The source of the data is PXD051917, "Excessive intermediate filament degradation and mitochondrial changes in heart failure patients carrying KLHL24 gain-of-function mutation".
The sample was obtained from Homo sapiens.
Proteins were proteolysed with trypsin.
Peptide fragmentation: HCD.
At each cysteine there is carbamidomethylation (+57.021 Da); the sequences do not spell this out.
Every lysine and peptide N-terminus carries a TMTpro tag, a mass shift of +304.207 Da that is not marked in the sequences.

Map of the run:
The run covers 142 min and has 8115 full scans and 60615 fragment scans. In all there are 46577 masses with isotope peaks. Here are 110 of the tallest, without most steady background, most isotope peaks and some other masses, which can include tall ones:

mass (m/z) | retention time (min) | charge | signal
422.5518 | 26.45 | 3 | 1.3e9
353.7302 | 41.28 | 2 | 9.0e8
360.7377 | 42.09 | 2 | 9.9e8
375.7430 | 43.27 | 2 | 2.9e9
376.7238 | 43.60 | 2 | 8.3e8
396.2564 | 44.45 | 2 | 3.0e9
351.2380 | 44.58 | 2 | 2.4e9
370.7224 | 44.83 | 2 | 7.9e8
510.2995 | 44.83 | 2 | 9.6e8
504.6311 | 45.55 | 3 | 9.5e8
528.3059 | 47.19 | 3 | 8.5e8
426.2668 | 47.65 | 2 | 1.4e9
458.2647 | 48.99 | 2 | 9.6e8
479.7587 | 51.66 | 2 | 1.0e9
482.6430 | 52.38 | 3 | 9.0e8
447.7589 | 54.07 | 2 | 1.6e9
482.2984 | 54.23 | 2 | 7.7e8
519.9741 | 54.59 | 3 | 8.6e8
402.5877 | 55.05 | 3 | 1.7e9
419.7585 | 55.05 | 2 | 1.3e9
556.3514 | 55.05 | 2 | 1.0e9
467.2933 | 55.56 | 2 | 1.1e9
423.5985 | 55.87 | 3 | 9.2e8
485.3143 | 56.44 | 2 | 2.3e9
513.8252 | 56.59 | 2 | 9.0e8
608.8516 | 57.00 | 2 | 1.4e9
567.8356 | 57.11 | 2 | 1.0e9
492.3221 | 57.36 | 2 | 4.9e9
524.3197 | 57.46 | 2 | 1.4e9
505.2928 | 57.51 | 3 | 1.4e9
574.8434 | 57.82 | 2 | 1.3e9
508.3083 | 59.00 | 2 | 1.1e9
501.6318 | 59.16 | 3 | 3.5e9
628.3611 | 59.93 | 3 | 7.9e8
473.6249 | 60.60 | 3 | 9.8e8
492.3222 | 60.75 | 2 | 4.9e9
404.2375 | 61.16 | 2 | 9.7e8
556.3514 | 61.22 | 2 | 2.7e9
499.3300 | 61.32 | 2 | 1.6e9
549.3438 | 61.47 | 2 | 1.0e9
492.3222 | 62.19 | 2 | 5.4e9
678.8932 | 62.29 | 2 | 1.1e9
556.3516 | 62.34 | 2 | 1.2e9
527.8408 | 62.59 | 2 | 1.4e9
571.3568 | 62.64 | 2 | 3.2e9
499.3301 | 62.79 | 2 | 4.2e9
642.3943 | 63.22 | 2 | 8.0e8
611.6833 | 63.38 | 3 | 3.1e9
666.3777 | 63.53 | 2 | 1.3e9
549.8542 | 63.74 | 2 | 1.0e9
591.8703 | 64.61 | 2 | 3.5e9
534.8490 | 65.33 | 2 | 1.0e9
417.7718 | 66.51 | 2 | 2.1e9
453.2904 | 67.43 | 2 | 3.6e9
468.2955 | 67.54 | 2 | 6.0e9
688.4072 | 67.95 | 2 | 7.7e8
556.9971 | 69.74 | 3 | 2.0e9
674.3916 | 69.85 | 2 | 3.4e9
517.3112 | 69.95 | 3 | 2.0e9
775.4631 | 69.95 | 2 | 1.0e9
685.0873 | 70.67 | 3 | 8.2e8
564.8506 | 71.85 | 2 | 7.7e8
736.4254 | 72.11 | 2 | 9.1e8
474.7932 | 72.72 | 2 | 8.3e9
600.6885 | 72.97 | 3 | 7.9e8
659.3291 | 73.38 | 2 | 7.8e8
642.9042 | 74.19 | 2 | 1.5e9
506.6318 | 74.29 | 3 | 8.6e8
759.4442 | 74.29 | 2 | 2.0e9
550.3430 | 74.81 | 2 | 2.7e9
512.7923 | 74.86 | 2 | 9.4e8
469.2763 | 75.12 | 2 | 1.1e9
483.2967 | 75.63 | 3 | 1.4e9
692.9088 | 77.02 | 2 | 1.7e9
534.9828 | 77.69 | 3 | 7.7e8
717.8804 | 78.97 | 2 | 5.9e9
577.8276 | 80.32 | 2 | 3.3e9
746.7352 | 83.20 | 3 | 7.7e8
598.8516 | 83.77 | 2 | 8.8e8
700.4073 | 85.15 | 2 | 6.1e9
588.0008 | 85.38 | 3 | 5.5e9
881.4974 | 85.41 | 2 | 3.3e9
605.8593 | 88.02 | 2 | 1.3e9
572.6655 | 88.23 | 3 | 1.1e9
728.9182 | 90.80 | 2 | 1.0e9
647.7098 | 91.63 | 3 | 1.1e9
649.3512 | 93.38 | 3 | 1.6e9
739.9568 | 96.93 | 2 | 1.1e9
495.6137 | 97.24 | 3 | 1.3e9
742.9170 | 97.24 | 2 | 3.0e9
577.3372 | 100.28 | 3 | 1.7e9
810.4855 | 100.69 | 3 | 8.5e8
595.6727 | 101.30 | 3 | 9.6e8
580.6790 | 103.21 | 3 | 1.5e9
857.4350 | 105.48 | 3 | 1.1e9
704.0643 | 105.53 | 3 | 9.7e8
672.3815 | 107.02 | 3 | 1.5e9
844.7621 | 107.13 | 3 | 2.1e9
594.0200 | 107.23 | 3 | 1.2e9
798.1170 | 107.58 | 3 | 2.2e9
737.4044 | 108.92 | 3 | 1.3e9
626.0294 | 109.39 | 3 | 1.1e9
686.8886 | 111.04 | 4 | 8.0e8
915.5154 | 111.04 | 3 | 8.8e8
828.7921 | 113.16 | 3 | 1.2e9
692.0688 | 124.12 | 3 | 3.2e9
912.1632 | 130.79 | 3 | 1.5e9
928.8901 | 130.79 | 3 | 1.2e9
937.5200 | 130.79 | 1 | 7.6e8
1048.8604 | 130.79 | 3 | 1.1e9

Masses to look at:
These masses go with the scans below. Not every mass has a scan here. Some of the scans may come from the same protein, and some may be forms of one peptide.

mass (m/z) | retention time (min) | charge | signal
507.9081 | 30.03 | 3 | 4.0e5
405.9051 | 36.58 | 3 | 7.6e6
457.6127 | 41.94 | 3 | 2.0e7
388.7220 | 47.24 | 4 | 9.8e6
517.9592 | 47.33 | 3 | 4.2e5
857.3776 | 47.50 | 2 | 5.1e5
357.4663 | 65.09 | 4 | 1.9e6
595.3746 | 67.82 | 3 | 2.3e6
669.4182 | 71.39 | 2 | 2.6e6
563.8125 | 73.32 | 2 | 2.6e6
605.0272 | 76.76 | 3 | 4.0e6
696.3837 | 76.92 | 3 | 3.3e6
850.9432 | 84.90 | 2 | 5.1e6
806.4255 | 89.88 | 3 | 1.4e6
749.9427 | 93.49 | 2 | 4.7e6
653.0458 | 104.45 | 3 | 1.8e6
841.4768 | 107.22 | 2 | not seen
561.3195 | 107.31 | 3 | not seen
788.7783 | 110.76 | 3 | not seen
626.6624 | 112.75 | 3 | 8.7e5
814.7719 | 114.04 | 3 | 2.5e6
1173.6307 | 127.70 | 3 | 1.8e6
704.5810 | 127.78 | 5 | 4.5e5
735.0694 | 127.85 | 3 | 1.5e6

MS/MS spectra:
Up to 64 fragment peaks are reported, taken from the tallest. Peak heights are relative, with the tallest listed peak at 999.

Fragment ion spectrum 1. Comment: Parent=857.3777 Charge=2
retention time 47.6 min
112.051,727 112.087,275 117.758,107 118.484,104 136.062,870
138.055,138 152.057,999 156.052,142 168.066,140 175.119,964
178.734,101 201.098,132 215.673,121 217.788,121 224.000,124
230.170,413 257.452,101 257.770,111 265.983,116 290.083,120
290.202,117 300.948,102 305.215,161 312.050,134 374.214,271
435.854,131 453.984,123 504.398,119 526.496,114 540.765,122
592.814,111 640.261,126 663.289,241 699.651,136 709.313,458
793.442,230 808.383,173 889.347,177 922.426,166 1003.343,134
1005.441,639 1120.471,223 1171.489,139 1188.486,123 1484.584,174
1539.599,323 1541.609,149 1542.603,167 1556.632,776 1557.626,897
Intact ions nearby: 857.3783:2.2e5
Best hit: CEDVNECEAQR (0.99)
Protein: Fibulin-2 (FBLN2, P98095)
Peak labels:
112.087  imm. R-NH3
175.119  y1
305.215  whole tag
374.214  y3
663.289  y5
709.313  b3
808.383  b4
889.347  y7-NH3
922.426  b5
1005.441  y8
1120.471  y9

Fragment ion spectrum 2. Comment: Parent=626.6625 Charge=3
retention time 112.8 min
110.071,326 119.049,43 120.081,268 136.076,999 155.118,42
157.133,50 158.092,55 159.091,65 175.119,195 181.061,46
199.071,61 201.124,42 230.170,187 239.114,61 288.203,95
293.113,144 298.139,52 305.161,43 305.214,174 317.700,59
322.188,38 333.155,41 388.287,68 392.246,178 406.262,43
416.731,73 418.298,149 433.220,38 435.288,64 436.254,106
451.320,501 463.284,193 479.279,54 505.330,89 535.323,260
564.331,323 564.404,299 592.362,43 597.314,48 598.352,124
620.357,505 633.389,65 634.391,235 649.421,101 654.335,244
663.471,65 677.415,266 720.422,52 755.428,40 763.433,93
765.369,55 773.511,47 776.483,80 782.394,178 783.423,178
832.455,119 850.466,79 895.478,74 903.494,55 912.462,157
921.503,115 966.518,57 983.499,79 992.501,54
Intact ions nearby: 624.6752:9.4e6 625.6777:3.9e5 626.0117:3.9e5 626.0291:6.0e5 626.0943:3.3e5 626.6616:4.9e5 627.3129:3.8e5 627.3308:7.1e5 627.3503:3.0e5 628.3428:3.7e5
Best hit: SLDYEALQGFQFR (0.99)
Protein: Protocadherin beta-12 (PCDHB12, Q9Y5F1) (or a close relative)
Peak labels:
120.081  imm. F
136.076  imm. Y
158.092  y1-NH3
175.119  y1
293.113  internal YE
305.161  y2-NH3
305.214  whole tag
322.188  y2
333.155  internal QGF
392.246  b1
433.220  y3-NH3
505.330  b2
592.362  a3
597.314  y4
620.357  b3
654.335  y5
755.428  a4
765.369  y6-NH3
782.394  y6
783.423  b4
895.478  y7
912.462  b5
966.518  y8
983.499  b6
Probably co-isolated: MVVESAYEVIK, charge 3, m/z 626.03; its peaks: y1 451.320, b2 535.323, y2 564.404, b3 634.391, y3 663.471, b4 763.433, b5 850.466, b6 921.503

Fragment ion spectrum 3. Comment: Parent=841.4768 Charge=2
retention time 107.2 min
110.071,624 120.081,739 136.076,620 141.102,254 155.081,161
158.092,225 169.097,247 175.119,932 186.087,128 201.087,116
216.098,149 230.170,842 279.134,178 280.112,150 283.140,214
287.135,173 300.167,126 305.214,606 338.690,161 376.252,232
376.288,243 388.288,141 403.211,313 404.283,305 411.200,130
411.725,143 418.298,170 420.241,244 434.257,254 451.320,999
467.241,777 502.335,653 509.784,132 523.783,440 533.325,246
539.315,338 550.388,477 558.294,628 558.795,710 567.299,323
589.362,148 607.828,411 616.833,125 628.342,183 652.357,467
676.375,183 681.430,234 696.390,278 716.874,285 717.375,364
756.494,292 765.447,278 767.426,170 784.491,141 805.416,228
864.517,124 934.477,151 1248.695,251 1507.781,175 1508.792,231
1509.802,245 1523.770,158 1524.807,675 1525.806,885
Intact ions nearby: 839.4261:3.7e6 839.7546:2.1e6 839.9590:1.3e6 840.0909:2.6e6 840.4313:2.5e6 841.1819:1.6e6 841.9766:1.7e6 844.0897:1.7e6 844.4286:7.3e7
Best hit: EAFLVNSDLTLR (0.99)
Protein: Origin recognition complex subunit 2 (ORC2, Q13416)
Peak labels:
120.081  imm. F
158.092  y1-NH3
175.119  y1
305.214  whole tag
434.257  b1
502.335  y4
652.357  b3
765.447  b4
864.517  b5
1248.695  y11

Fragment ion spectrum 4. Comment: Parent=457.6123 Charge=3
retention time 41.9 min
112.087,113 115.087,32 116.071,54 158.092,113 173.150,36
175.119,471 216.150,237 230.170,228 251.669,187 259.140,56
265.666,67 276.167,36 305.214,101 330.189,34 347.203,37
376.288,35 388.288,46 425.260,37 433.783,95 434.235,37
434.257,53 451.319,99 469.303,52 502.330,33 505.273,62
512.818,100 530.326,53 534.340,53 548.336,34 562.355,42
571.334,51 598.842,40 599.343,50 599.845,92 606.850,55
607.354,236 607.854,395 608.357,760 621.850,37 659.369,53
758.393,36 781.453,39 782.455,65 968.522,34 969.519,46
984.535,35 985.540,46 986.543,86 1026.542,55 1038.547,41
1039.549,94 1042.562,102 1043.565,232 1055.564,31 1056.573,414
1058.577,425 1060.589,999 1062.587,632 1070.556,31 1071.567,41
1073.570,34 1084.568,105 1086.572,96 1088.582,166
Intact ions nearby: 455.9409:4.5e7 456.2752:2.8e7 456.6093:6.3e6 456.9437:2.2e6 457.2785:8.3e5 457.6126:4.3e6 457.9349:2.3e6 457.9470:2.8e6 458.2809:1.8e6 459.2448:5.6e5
Best hit: EKASATR (0.90)
Protein: Damage-control phosphatase ARMT1 (ARMT1, Q9H993)
Peak labels:
112.087  imm. R-NH3
158.092  y1-NH3
175.119  y1
259.140  y2-NH3
276.167  y2
305.214  whole tag
347.203  y3
433.783  b2^2
434.235  y4
434.257  b1
469.303  b3^2
505.273  y5
512.818  b4^2
548.336  b5^2

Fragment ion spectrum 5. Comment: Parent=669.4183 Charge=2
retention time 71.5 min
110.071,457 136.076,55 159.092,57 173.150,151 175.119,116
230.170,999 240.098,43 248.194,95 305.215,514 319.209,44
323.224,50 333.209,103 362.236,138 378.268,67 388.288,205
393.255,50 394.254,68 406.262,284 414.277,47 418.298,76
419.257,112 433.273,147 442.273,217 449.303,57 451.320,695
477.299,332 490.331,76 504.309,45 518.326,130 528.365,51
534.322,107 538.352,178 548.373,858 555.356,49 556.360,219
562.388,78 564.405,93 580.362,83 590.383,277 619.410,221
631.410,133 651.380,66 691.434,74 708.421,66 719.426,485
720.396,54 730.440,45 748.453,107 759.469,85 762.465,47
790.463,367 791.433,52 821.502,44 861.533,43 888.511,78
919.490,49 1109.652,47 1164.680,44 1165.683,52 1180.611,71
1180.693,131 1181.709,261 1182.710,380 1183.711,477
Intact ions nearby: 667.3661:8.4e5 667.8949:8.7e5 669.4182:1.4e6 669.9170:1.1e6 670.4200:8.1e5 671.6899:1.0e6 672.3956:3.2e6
Best hit: no peptide assigned

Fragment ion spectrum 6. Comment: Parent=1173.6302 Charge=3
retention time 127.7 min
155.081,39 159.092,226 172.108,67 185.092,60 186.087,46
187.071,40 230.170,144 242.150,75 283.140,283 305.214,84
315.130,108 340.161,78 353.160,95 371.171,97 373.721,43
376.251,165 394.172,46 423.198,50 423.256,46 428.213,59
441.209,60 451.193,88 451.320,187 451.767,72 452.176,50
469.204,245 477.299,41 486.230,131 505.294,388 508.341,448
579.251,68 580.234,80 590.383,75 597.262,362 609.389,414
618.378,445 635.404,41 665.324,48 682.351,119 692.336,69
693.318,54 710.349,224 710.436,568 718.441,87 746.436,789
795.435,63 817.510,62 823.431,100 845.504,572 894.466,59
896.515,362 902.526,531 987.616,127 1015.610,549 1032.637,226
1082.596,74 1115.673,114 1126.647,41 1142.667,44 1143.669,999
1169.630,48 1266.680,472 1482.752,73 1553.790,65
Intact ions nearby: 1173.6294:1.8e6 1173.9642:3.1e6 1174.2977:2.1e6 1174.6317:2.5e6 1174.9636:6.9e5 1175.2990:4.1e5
Best hit: AEIQVGLQPGQGEQLLASEPSWWTTGK (0.99)
Protein: Damage-control phosphatase ARMT1 (ARMT1, Q9H993)
Peak labels:
155.081  internal PG
159.092  imm. W
185.092  internal PS
186.087  internal GQ
187.071  internal GE
242.150  internal IQ
283.140  internal QPG
305.214  whole tag
315.130  internal QGE
340.161  internal PGQG
353.160  internal PSW-H2O
371.171  internal PSW
376.251  b1
428.213  internal GEQL
451.320  y1
469.204  internal PGQGE
477.299  a2
505.294  b2
508.341  y2
590.383  a3
597.262  internal PGQGEQ
609.389  y3
618.378  b3
710.436  y4
718.441  a4
746.436  b4
817.510  a5
845.504  b5
896.515  y5
902.526  b6
987.616  a7
1015.610  b7
1082.596  y6
1115.673  a8
1126.647  b8-NH3
1143.669  b8
1169.630  y7
1266.680  y8
1482.752  y10
1553.790  y11

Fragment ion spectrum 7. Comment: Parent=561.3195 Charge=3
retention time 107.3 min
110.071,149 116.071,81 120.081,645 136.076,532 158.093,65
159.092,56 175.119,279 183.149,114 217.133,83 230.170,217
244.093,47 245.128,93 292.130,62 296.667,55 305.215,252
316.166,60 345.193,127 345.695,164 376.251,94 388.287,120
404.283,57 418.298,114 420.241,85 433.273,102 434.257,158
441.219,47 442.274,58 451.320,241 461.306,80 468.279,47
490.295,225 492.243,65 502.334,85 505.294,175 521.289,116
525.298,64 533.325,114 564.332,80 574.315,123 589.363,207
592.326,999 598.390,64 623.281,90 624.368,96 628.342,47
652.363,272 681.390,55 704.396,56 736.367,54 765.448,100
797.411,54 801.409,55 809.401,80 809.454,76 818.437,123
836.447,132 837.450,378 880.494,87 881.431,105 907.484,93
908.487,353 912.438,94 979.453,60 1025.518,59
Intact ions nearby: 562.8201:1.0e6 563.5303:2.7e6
Same neutral mass as scan 3, at another charge and at about the same time. Recurring here: that scan's b1, b3, b4, y1 and y4.
Best hit: EAFLVNSDLTLR (0.98)
Protein: Origin recognition complex subunit 2 (ORC2, Q13416)
Peak labels:
120.081  imm. F
158.093  y1-NH3
175.119  y1
305.215  whole tag
434.257  b1
502.334  y4
505.294  b2
624.368  a3
652.363  b3
704.396  y6
765.448  b4
801.409  y7-NH3
818.437  y7

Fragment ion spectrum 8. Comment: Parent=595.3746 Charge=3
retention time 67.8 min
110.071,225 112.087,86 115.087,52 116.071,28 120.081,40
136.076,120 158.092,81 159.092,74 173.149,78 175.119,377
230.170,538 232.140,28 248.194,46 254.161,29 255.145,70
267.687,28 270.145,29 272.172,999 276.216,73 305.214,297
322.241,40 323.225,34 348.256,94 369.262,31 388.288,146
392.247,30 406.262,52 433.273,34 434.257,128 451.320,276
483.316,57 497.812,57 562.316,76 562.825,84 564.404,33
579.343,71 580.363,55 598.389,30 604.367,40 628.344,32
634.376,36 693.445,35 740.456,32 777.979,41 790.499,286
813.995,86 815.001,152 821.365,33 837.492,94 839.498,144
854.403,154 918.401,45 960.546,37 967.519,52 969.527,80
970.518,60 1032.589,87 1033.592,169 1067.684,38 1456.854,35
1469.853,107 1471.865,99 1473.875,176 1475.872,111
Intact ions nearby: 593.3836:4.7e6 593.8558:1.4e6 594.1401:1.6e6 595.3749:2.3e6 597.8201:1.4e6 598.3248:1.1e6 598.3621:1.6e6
Best hit: EQKPLEK (0.90)
Protein: Serum response factor-binding protein 1 (SRFBP1, Q8NEF9)
Peak labels:
305.214  whole tag
406.262  a1
434.257  b1
451.320  y1
497.812  b3^2
562.316  b2
580.363  y2
693.445  y3
790.499  y4

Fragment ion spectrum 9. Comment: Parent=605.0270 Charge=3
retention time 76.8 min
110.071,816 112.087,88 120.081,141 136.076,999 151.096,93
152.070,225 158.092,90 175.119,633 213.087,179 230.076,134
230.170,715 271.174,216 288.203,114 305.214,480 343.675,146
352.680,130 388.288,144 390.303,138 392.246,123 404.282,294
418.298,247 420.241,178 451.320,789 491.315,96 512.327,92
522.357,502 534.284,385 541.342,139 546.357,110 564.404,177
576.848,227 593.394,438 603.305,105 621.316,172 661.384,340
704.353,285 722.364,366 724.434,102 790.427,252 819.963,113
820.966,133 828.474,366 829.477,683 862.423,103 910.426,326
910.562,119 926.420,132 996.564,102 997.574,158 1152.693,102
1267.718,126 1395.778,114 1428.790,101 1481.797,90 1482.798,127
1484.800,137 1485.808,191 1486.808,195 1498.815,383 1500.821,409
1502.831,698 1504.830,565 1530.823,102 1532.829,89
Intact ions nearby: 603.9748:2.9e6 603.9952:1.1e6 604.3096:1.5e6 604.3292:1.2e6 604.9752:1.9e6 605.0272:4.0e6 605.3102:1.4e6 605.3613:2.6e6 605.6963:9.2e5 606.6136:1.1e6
Best hit: LQDELTTTKR (0.99)
Protein: Protein phosphatase 1 regulatory subunit 21 (PPP1R21, Q6ZMI0)
Peak labels:
112.087  imm. R-NH3
158.092  y1-NH3
175.119  y1
305.214  whole tag
390.303  a1
418.298  b1
512.327  y6^2
546.357  b2
576.848  y7^2
661.384  b3
790.427  b4
910.562  y5
1152.693  y7
1267.718  y8
1395.778  y9

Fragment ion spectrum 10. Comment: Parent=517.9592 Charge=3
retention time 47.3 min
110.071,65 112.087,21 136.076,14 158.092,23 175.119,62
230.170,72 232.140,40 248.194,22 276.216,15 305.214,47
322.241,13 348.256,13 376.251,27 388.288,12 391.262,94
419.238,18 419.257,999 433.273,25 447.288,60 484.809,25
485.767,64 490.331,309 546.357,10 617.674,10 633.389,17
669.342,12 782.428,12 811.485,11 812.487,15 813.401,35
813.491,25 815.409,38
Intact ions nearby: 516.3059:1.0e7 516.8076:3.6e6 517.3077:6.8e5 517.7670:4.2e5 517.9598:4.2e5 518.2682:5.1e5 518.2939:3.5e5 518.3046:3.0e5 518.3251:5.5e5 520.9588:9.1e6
Best hit: QLSHLQQHTR (0.90)
Protein: Zinc finger protein 384 (ZNF384, Q8TF68) (or a close relative)
Peak labels:
110.071  imm. H
112.087  imm. R-NH3
158.092  y1-NH3
175.119  y1
305.214  whole tag
433.273  b1
546.357  b2
633.389  b3
669.342  y5
782.428  y6

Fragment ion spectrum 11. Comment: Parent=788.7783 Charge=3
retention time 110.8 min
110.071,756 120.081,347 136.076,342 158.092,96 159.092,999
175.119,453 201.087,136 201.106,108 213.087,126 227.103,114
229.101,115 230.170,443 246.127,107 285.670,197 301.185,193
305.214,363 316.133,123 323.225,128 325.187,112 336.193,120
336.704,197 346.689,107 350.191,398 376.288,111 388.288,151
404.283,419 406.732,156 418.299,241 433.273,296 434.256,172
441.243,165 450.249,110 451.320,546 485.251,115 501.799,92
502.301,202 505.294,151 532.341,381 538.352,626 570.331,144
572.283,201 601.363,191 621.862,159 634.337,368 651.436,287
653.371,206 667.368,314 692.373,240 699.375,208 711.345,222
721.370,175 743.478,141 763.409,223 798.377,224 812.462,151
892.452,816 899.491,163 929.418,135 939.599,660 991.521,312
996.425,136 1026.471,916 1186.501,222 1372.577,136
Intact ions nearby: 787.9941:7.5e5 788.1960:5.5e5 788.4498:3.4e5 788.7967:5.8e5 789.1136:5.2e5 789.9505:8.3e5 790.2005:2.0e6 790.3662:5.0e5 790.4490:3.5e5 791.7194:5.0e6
Best hit: QHELSPDSNLPVQLLTIR (0.90)
Protein: E3 ubiquitin-protein ligase TM129 (TMEM129, A0AVI4)
Peak labels:
110.071  imm. H
158.092  y1-NH3
175.119  y1
285.670  b2^2
305.214  whole tag
325.187  internal NLP
350.191  b3^2
406.732  b4^2
433.273  b1
441.243  b5-H2O^2
450.249  b5^2
570.331  b2
699.375  b3
743.478  y6
812.462  b4
899.491  b5
939.599  y8

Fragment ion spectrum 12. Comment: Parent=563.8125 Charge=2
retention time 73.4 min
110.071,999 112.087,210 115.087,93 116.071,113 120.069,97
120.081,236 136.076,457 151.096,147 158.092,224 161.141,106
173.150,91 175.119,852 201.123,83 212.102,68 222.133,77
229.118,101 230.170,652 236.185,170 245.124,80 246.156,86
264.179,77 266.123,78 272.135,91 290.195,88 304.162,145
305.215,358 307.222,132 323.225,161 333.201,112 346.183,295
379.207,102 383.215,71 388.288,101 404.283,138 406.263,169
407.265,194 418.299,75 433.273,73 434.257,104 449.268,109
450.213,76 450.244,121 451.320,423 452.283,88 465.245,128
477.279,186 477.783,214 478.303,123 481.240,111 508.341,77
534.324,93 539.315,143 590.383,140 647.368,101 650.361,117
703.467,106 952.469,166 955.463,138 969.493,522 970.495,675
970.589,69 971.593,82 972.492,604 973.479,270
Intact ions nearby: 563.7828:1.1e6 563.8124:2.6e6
Best hit: FSIEGNR (0.85)
Protein: Sodium channel protein type 1 subunit alpha (SCN1A, P35498)
Peak labels:
112.087  imm. R-NH3
120.081  imm. F
158.092  y1-NH3
175.119  y1
272.135  y2-NH3
305.215  whole tag
346.183  y3
452.283  b1
539.315  b2

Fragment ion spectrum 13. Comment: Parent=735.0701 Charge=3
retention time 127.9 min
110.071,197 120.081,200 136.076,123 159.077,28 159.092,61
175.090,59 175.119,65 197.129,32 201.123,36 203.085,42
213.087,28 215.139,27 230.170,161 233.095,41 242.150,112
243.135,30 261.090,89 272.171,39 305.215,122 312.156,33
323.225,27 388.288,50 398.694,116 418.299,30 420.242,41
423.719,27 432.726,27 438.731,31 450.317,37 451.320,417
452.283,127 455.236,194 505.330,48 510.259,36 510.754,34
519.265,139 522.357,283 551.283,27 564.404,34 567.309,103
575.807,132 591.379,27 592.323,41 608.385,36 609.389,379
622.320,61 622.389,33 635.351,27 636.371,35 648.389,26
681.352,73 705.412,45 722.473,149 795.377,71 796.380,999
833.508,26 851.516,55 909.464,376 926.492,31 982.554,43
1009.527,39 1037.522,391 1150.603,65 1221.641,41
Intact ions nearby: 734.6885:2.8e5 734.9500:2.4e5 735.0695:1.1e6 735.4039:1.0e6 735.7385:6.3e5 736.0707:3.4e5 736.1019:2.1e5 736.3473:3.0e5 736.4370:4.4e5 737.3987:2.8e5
Best hit: FDNDLQLAMELSAK (0.99)
Protein: Ankyrin repeat domain-containing protein 13A (ANKRD13A, Q8IZ07)
Peak labels:
120.081  imm. F
159.077  internal SA
175.090  internal AM-CO
201.123  internal LS
203.085  internal AM
215.139  internal EL-CO
233.095  internal ME-CO
242.150  internal LQ
243.135  internal EL
261.090  internal ME
305.215  whole tag
451.320  y1
452.283  b1
505.330  y2-NH3
522.357  y2
567.309  b2
591.379  y3-H2O
609.389  y3
681.352  b3
722.473  y4
796.380  b4
833.508  y5-H2O
851.516  y5
909.464  b5
982.554  y6
1009.527  a6
1037.522  b6
1150.603  b7
1221.641  b8

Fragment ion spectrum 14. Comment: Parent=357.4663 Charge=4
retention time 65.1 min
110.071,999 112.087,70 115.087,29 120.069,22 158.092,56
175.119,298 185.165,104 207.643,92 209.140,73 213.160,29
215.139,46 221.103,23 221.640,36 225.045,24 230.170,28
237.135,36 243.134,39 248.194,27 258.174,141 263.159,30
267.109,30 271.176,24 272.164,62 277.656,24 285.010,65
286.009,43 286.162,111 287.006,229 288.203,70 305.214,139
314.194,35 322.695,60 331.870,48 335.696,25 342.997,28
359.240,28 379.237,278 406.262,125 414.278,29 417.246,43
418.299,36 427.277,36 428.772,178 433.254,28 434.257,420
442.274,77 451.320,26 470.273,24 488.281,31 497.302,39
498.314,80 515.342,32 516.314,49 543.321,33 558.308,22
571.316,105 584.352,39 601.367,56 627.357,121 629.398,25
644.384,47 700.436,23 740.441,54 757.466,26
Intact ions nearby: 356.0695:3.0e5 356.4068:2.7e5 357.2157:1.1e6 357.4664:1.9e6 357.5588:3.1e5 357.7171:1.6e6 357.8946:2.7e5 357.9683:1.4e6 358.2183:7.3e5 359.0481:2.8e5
Best hit: EHVIEALRR (0.99)
Protein: Ribosomal protein uL16-like (RPL10L, Q96L21) (or a close relative)
Peak labels:
110.071  imm. H
112.087  imm. R-NH3
158.092  y1-NH3
175.119  y1
185.165  internal VI-CO
209.140  internal HV-CO
213.160  internal VI
215.139  internal IE-CO
237.135  internal HV
243.134  internal IE
258.174  y4^2
286.162  b2^2
305.214  whole tag
314.194  y2-NH3
322.695  y5^2
331.870  y8^3
335.696  b3^2
379.237  y6^2
406.262  a1
427.277  y3-NH3
428.772  y7^2
434.257  b1
470.273  internal EALR
497.302  y8^2
498.314  y4-NH3
515.342  y4
543.321  a2
571.316  b2
627.357  y5-NH3
644.384  y5
740.441  y6-NH3
757.466  y6

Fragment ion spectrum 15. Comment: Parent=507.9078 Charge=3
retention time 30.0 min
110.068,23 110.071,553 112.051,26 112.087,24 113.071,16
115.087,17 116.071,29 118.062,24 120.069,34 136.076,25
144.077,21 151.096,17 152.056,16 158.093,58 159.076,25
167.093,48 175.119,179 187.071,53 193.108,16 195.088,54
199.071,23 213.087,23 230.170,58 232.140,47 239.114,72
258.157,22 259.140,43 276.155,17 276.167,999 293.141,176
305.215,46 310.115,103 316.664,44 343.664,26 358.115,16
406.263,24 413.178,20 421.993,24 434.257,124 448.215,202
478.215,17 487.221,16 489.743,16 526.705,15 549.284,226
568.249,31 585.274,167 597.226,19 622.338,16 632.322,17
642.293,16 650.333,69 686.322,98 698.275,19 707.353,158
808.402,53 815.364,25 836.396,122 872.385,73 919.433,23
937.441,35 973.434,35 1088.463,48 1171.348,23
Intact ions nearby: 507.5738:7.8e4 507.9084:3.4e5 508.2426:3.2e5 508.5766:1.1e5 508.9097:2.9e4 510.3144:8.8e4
Best hit: EDTGETHGDTR (0.99)
Protein: Serum response factor-binding protein 1 (SRFBP1, Q8NEF9)
Peak labels:
110.071  imm. H
112.087  imm. R-NH3
158.093  y1-NH3
159.076  internal TG
167.093  internal HG-CO
175.119  y1
187.071  internal GE
195.088  internal HG
239.114  internal TH
258.157  y2-H2O
259.140  y2-NH3
276.167  y2
293.141  y5^2
305.215  whole tag
310.115  internal HGD
343.664  y6^2
406.263  a1
434.257  b1
448.215  y4
478.215  y9-H2O^2
487.221  y9^2
549.284  b2
568.249  y5-NH3
585.274  y5
622.338  a3
632.322  b3-H2O
650.333  b3
686.322  y6
707.353  b4
808.402  a5
815.364  y7
836.396  b5
872.385  y8
919.433  b6-H2O
937.441  b6
973.434  y9
1088.463  y10

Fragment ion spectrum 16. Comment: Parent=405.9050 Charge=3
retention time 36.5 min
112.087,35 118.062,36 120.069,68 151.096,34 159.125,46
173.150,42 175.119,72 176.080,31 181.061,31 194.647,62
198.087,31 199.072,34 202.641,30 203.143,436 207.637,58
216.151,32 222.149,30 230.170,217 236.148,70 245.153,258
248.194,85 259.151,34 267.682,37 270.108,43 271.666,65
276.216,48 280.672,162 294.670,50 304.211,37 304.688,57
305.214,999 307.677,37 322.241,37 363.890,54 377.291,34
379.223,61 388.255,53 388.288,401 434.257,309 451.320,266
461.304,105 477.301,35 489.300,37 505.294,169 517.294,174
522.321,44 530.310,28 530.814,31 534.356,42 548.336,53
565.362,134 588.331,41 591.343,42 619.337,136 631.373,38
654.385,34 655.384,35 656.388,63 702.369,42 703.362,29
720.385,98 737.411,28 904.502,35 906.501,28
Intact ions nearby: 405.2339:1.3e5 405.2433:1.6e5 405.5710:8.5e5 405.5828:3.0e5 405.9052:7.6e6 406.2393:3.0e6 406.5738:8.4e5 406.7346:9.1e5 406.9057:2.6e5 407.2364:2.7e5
Best hit: SPAAPEALR (0.85)
Protein: C3 and PZP-like alpha-2-macroglobulin domain-containing protein 8 (CPAMD8, Q8IZJ3)
Peak labels:
112.087  imm. R-NH3
175.119  y1
305.214  whole tag
461.304  a2
489.300  b2
631.373  b4

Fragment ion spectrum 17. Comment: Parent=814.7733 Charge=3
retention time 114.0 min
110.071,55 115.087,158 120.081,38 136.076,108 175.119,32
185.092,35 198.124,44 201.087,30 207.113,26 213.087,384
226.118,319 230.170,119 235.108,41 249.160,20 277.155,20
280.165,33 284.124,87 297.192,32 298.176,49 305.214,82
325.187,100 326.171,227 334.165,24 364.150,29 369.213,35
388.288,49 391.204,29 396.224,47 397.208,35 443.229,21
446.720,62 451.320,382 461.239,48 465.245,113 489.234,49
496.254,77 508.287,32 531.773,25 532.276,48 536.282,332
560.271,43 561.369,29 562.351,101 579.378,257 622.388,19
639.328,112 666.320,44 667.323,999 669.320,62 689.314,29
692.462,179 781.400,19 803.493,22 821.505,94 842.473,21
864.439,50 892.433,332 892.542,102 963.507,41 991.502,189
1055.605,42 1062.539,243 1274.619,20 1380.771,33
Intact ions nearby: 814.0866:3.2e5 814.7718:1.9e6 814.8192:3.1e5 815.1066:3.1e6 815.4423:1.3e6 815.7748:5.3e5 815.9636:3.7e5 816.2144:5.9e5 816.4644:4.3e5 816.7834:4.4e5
Best hit: CAMPQVAPDLYAELQK (0.99)
Protein: Damage-control phosphatase ARMT1 (ARMT1, Q9H993)
Peak labels:
136.076  imm. Y
185.092  internal PD-CO
198.124  internal PQ-CO
201.087  internal AE
207.113  internal YA-CO
213.087  internal PD
226.118  internal PQ
235.108  internal YA
249.160  internal LY-CO
277.155  internal LY
284.124  internal APD
305.214  whole tag
325.187  internal PQV
326.171  internal PDL
364.150  internal YAE
396.224  internal PQVA
397.208  internal APDL
451.320  y1
465.245  b1
489.234  internal PDLY
508.287  a2
536.282  b2
560.271  internal PDLYA
561.369  y2-H2O
562.351  y2-NH3
579.378  y2
639.328  a3
667.323  b3
689.314  internal PDLYAE
692.462  y3
803.493  y4-H2O
821.505  y4
864.439  a5
892.433  b5
892.542  y5
963.507  a6
991.502  b6
1055.605  y6
1062.539  b7
1274.619  b9
1380.771  y9

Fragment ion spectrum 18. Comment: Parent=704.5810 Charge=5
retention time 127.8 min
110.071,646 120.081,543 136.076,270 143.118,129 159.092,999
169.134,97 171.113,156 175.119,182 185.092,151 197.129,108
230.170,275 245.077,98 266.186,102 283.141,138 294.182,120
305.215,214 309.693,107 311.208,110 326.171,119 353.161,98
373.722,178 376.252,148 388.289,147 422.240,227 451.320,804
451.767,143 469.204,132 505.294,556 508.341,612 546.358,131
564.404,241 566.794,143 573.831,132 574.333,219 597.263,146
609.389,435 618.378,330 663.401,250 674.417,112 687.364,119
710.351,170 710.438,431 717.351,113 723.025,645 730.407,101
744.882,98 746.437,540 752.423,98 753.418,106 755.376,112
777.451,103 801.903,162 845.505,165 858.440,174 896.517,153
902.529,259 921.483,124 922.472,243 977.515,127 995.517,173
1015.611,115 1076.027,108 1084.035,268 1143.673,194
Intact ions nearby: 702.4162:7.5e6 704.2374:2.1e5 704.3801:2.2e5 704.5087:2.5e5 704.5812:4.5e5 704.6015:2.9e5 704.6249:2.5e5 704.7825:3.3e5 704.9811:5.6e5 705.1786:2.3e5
The same neutral mass as scan 6, in a different charge state and at about the same time. The peaks in common include scan 6's b6, b7, b8, y1, y2, y3, y4 and y5.
Best hit: AEIQVGLQPGQGEQLLASEPSWWTTGK (0.99)
Protein: Damage-control phosphatase ARMT1 (ARMT1, Q9H993)
Peak labels:
159.092  imm. W
283.141  internal QPG
305.215  whole tag
376.252  b1
451.320  y1
469.204  internal PGQGE
505.294  b2
508.341  y2
597.263  internal PGQGEQ
609.389  y3
618.378  b3
710.438  y4
746.437  b4
845.505  b5
896.517  y5
902.529  b6
1015.611  b7
1143.673  b8

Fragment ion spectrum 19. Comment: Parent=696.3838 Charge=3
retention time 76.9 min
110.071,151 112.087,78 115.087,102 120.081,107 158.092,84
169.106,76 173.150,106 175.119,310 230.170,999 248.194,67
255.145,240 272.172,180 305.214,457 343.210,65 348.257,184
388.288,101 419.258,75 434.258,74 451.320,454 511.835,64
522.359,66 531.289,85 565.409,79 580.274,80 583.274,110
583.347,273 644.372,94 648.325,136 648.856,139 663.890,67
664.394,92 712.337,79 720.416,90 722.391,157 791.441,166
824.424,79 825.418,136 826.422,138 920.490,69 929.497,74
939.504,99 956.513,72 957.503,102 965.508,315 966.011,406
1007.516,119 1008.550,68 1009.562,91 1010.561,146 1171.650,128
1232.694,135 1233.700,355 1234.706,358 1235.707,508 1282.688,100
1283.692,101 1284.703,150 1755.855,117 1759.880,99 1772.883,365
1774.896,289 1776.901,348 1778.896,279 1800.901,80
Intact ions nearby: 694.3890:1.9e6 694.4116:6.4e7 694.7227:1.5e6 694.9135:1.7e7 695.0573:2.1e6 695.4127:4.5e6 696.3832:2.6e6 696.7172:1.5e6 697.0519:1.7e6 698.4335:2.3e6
Best hit: NNDKSEFLSTAPR (0.99)
Protein: Origin recognition complex subunit 2 (ORC2, Q13416)
Peak labels:
112.087  imm. R-NH3
120.081  imm. F
158.092  y1-NH3
175.119  y1
255.145  y2-NH3
272.172  y2
305.214  whole tag
343.210  y3
419.258  b1
531.289  y5
644.372  y6
648.325  b3
648.856  b6^2
720.416  y10^2
722.391  b7^2
791.441  y7
920.490  y8
1007.516  y9

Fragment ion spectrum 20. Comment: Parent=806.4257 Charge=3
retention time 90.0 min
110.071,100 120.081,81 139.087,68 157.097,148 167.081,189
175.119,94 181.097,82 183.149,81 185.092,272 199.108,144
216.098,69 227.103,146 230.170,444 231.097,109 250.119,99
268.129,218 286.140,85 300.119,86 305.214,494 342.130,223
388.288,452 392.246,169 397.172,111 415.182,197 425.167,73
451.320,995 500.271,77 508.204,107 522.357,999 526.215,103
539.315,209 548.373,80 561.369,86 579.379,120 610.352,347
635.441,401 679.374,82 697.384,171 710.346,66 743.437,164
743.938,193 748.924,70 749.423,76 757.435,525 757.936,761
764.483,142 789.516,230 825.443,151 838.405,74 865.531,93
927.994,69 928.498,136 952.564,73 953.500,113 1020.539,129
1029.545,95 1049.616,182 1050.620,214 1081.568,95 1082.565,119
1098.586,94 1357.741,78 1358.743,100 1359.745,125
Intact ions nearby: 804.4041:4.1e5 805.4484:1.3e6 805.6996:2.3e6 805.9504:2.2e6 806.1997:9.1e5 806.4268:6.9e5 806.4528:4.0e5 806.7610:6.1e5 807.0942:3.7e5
Best hit: GCTSQEGGTTPTFPIQK (0.90)
Protein: Probable ATP-dependent RNA helicase DHX40 (DHX40, Q8IX18)
Peak labels:
120.081  imm. F
305.214  whole tag
451.320  y1
561.369  y2-H2O
579.379  y2
710.346  b4
789.516  y4
838.405  b5

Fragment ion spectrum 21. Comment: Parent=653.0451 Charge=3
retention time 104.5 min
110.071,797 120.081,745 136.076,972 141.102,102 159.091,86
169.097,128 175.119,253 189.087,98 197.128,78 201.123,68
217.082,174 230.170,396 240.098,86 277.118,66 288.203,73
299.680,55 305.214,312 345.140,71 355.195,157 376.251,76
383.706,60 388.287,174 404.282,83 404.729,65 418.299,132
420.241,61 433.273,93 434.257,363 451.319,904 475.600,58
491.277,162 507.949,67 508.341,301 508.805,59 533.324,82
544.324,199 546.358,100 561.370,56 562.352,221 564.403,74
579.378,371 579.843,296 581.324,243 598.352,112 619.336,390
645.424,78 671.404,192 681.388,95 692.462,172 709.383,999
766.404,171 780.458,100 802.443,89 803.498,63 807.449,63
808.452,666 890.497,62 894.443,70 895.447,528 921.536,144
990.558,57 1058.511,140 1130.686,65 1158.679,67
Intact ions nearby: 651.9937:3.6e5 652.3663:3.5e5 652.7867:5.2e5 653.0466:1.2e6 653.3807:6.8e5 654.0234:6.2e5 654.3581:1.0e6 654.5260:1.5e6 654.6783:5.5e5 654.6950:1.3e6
Best hit: EFQVISEQLQK (0.99)
Protein: Vasculin (GPBP1, Q86WP2)
Peak labels:
120.081  imm. F
305.214  whole tag
345.140  internal SEQ
434.257  b1
451.319  y1
561.370  y2-H2O
562.352  y2-NH3
579.378  y2
581.324  b2
681.388  a3
692.462  y3
709.383  b3
780.458  a4
803.498  y4-NH3
808.452  b4
921.536  b5
990.558  b6-H2O
Probably co-isolated: ADQFEYVMYGK, charge 3, m/z 653.68; its peaks: b2 491.277, y2 508.341, b3 619.336, y3 671.404, b4 766.404, y4 802.443, b5 895.447, b6 1058.511

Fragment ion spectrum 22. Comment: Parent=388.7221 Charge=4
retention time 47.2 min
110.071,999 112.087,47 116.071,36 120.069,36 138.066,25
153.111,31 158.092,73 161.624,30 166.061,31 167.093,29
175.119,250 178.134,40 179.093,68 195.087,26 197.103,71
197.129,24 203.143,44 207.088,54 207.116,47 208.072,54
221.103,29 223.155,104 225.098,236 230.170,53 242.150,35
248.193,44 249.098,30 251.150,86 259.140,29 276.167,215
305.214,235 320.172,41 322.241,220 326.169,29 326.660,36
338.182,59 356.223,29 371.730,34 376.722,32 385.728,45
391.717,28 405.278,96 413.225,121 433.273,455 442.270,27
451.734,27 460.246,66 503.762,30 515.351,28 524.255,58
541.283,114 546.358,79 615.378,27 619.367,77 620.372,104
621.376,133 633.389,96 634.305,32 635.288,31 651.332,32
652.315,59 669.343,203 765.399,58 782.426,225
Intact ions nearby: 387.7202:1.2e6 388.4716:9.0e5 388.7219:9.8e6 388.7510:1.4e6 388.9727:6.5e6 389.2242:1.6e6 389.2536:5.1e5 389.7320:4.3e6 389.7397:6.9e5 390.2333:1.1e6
Same neutral mass as scan 10, at another charge and at about the same time. Shared peaks include that scan's b1, b2, b3, y1, y5 and y6.
Best hit: QLSHLQQHTR (0.99)
Protein: Zinc finger protein 384 (ZNF384, Q8TF68) (or a close relative)
Peak labels:
110.071  imm. H
112.087  imm. R-NH3
158.092  y1-NH3
175.119  y1
197.103  internal SH-CO
207.088  internal SH-H2O
207.116  y3^2
223.155  internal HL-CO
225.098  internal SH
242.150  internal LQ
251.150  internal HL
259.140  y2-NH3
276.167  y2
305.214  whole tag
320.172  internal LSH-H2O
326.169  y5-H2O^2
326.660  y5-NH3^2
338.182  internal LSH
376.722  b4-H2O^2
385.728  b4^2
391.717  y6^2
405.278  a1
413.225  y3
433.273  b1
442.270  b5^2
451.734  y7-NH3^2
460.246  y7^2
503.762  y8^2
524.255  y4-NH3
541.283  y4
546.358  b2
615.378  b3-H2O
633.389  b3
651.332  y5-H2O
652.315  y5-NH3
669.343  y5
765.399  y6-NH3
782.426  y6

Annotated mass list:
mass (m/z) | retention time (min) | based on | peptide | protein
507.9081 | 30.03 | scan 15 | EDTGETHGDTR | SRFBP1
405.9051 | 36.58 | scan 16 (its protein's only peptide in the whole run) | SPAAPEALR | CPAMD8 (rests on one peptide)
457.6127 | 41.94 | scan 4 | EKASATR | ARMT1
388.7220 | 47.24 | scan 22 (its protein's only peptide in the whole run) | QLSHLQQHTR | ZNF384 (or a close relative) (rests on one peptide)
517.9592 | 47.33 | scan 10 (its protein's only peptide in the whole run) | QLSHLQQHTR | ZNF384 (or a close relative) (rests on one peptide)
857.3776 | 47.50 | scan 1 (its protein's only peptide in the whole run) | CEDVNECEAQR | FBLN2 (rests on one peptide)
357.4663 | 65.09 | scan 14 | EHVIEALRR | RPL10L (or a close relative)
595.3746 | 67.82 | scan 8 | EQKPLEK | SRFBP1
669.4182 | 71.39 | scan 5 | not assigned | -
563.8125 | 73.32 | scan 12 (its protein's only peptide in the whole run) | FSIEGNR | SCN1A (rests on one peptide)
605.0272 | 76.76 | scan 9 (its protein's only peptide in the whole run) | LQDELTTTKR | PPP1R21 (rests on one peptide)
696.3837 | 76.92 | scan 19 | NNDKSEFLSTAPR | ORC2
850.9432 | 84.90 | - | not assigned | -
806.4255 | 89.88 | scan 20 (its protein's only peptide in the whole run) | GCTSQEGGTTPTFPIQK | DHX40 (rests on one peptide)
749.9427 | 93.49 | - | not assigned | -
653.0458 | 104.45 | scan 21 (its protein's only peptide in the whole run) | EFQVISEQLQK | GPBP1 (rests on one peptide)
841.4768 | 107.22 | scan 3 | EAFLVNSDLTLR | ORC2
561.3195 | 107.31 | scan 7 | EAFLVNSDLTLR | ORC2
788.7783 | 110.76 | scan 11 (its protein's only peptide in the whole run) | QHELSPDSNLPVQLLTIR | TMEM129 (rests on one peptide)
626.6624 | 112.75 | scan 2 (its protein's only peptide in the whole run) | SLDYEALQGFQFR | PCDHB12 (or a close relative) (rests on one peptide)
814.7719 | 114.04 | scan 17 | CAMPQVAPDLYAELQK | ARMT1
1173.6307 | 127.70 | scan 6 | AEIQVGLQPGQGEQLLASEPSWWTTGK | ARMT1
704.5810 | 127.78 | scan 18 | AEIQVGLQPGQGEQLLASEPSWWTTGK | ARMT1
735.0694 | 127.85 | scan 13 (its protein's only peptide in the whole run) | FDNDLQLAMELSAK | ANKRD13A (rests on one peptide)

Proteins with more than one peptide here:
- Scans 3, 7 and 19: 2 peptides of Origin recognition complex subunit 2 (ORC2, Q13416). These scans cover residues 152-164 and 522-533 of its 577 residues.
- Scans 4, 6, 17 and 18: 3 peptides of Damage-control phosphatase ARMT1 (ARMT1, Q9H993). These scans cover residues 241-247, 343-358 and 405-431 of its 441 residues.
- Scans 8 and 15: 2 peptides of Serum response factor-binding protein 1 (SRFBP1, Q8NEF9). These scans cover residues 306-312 and 317-327 of its 429 residues.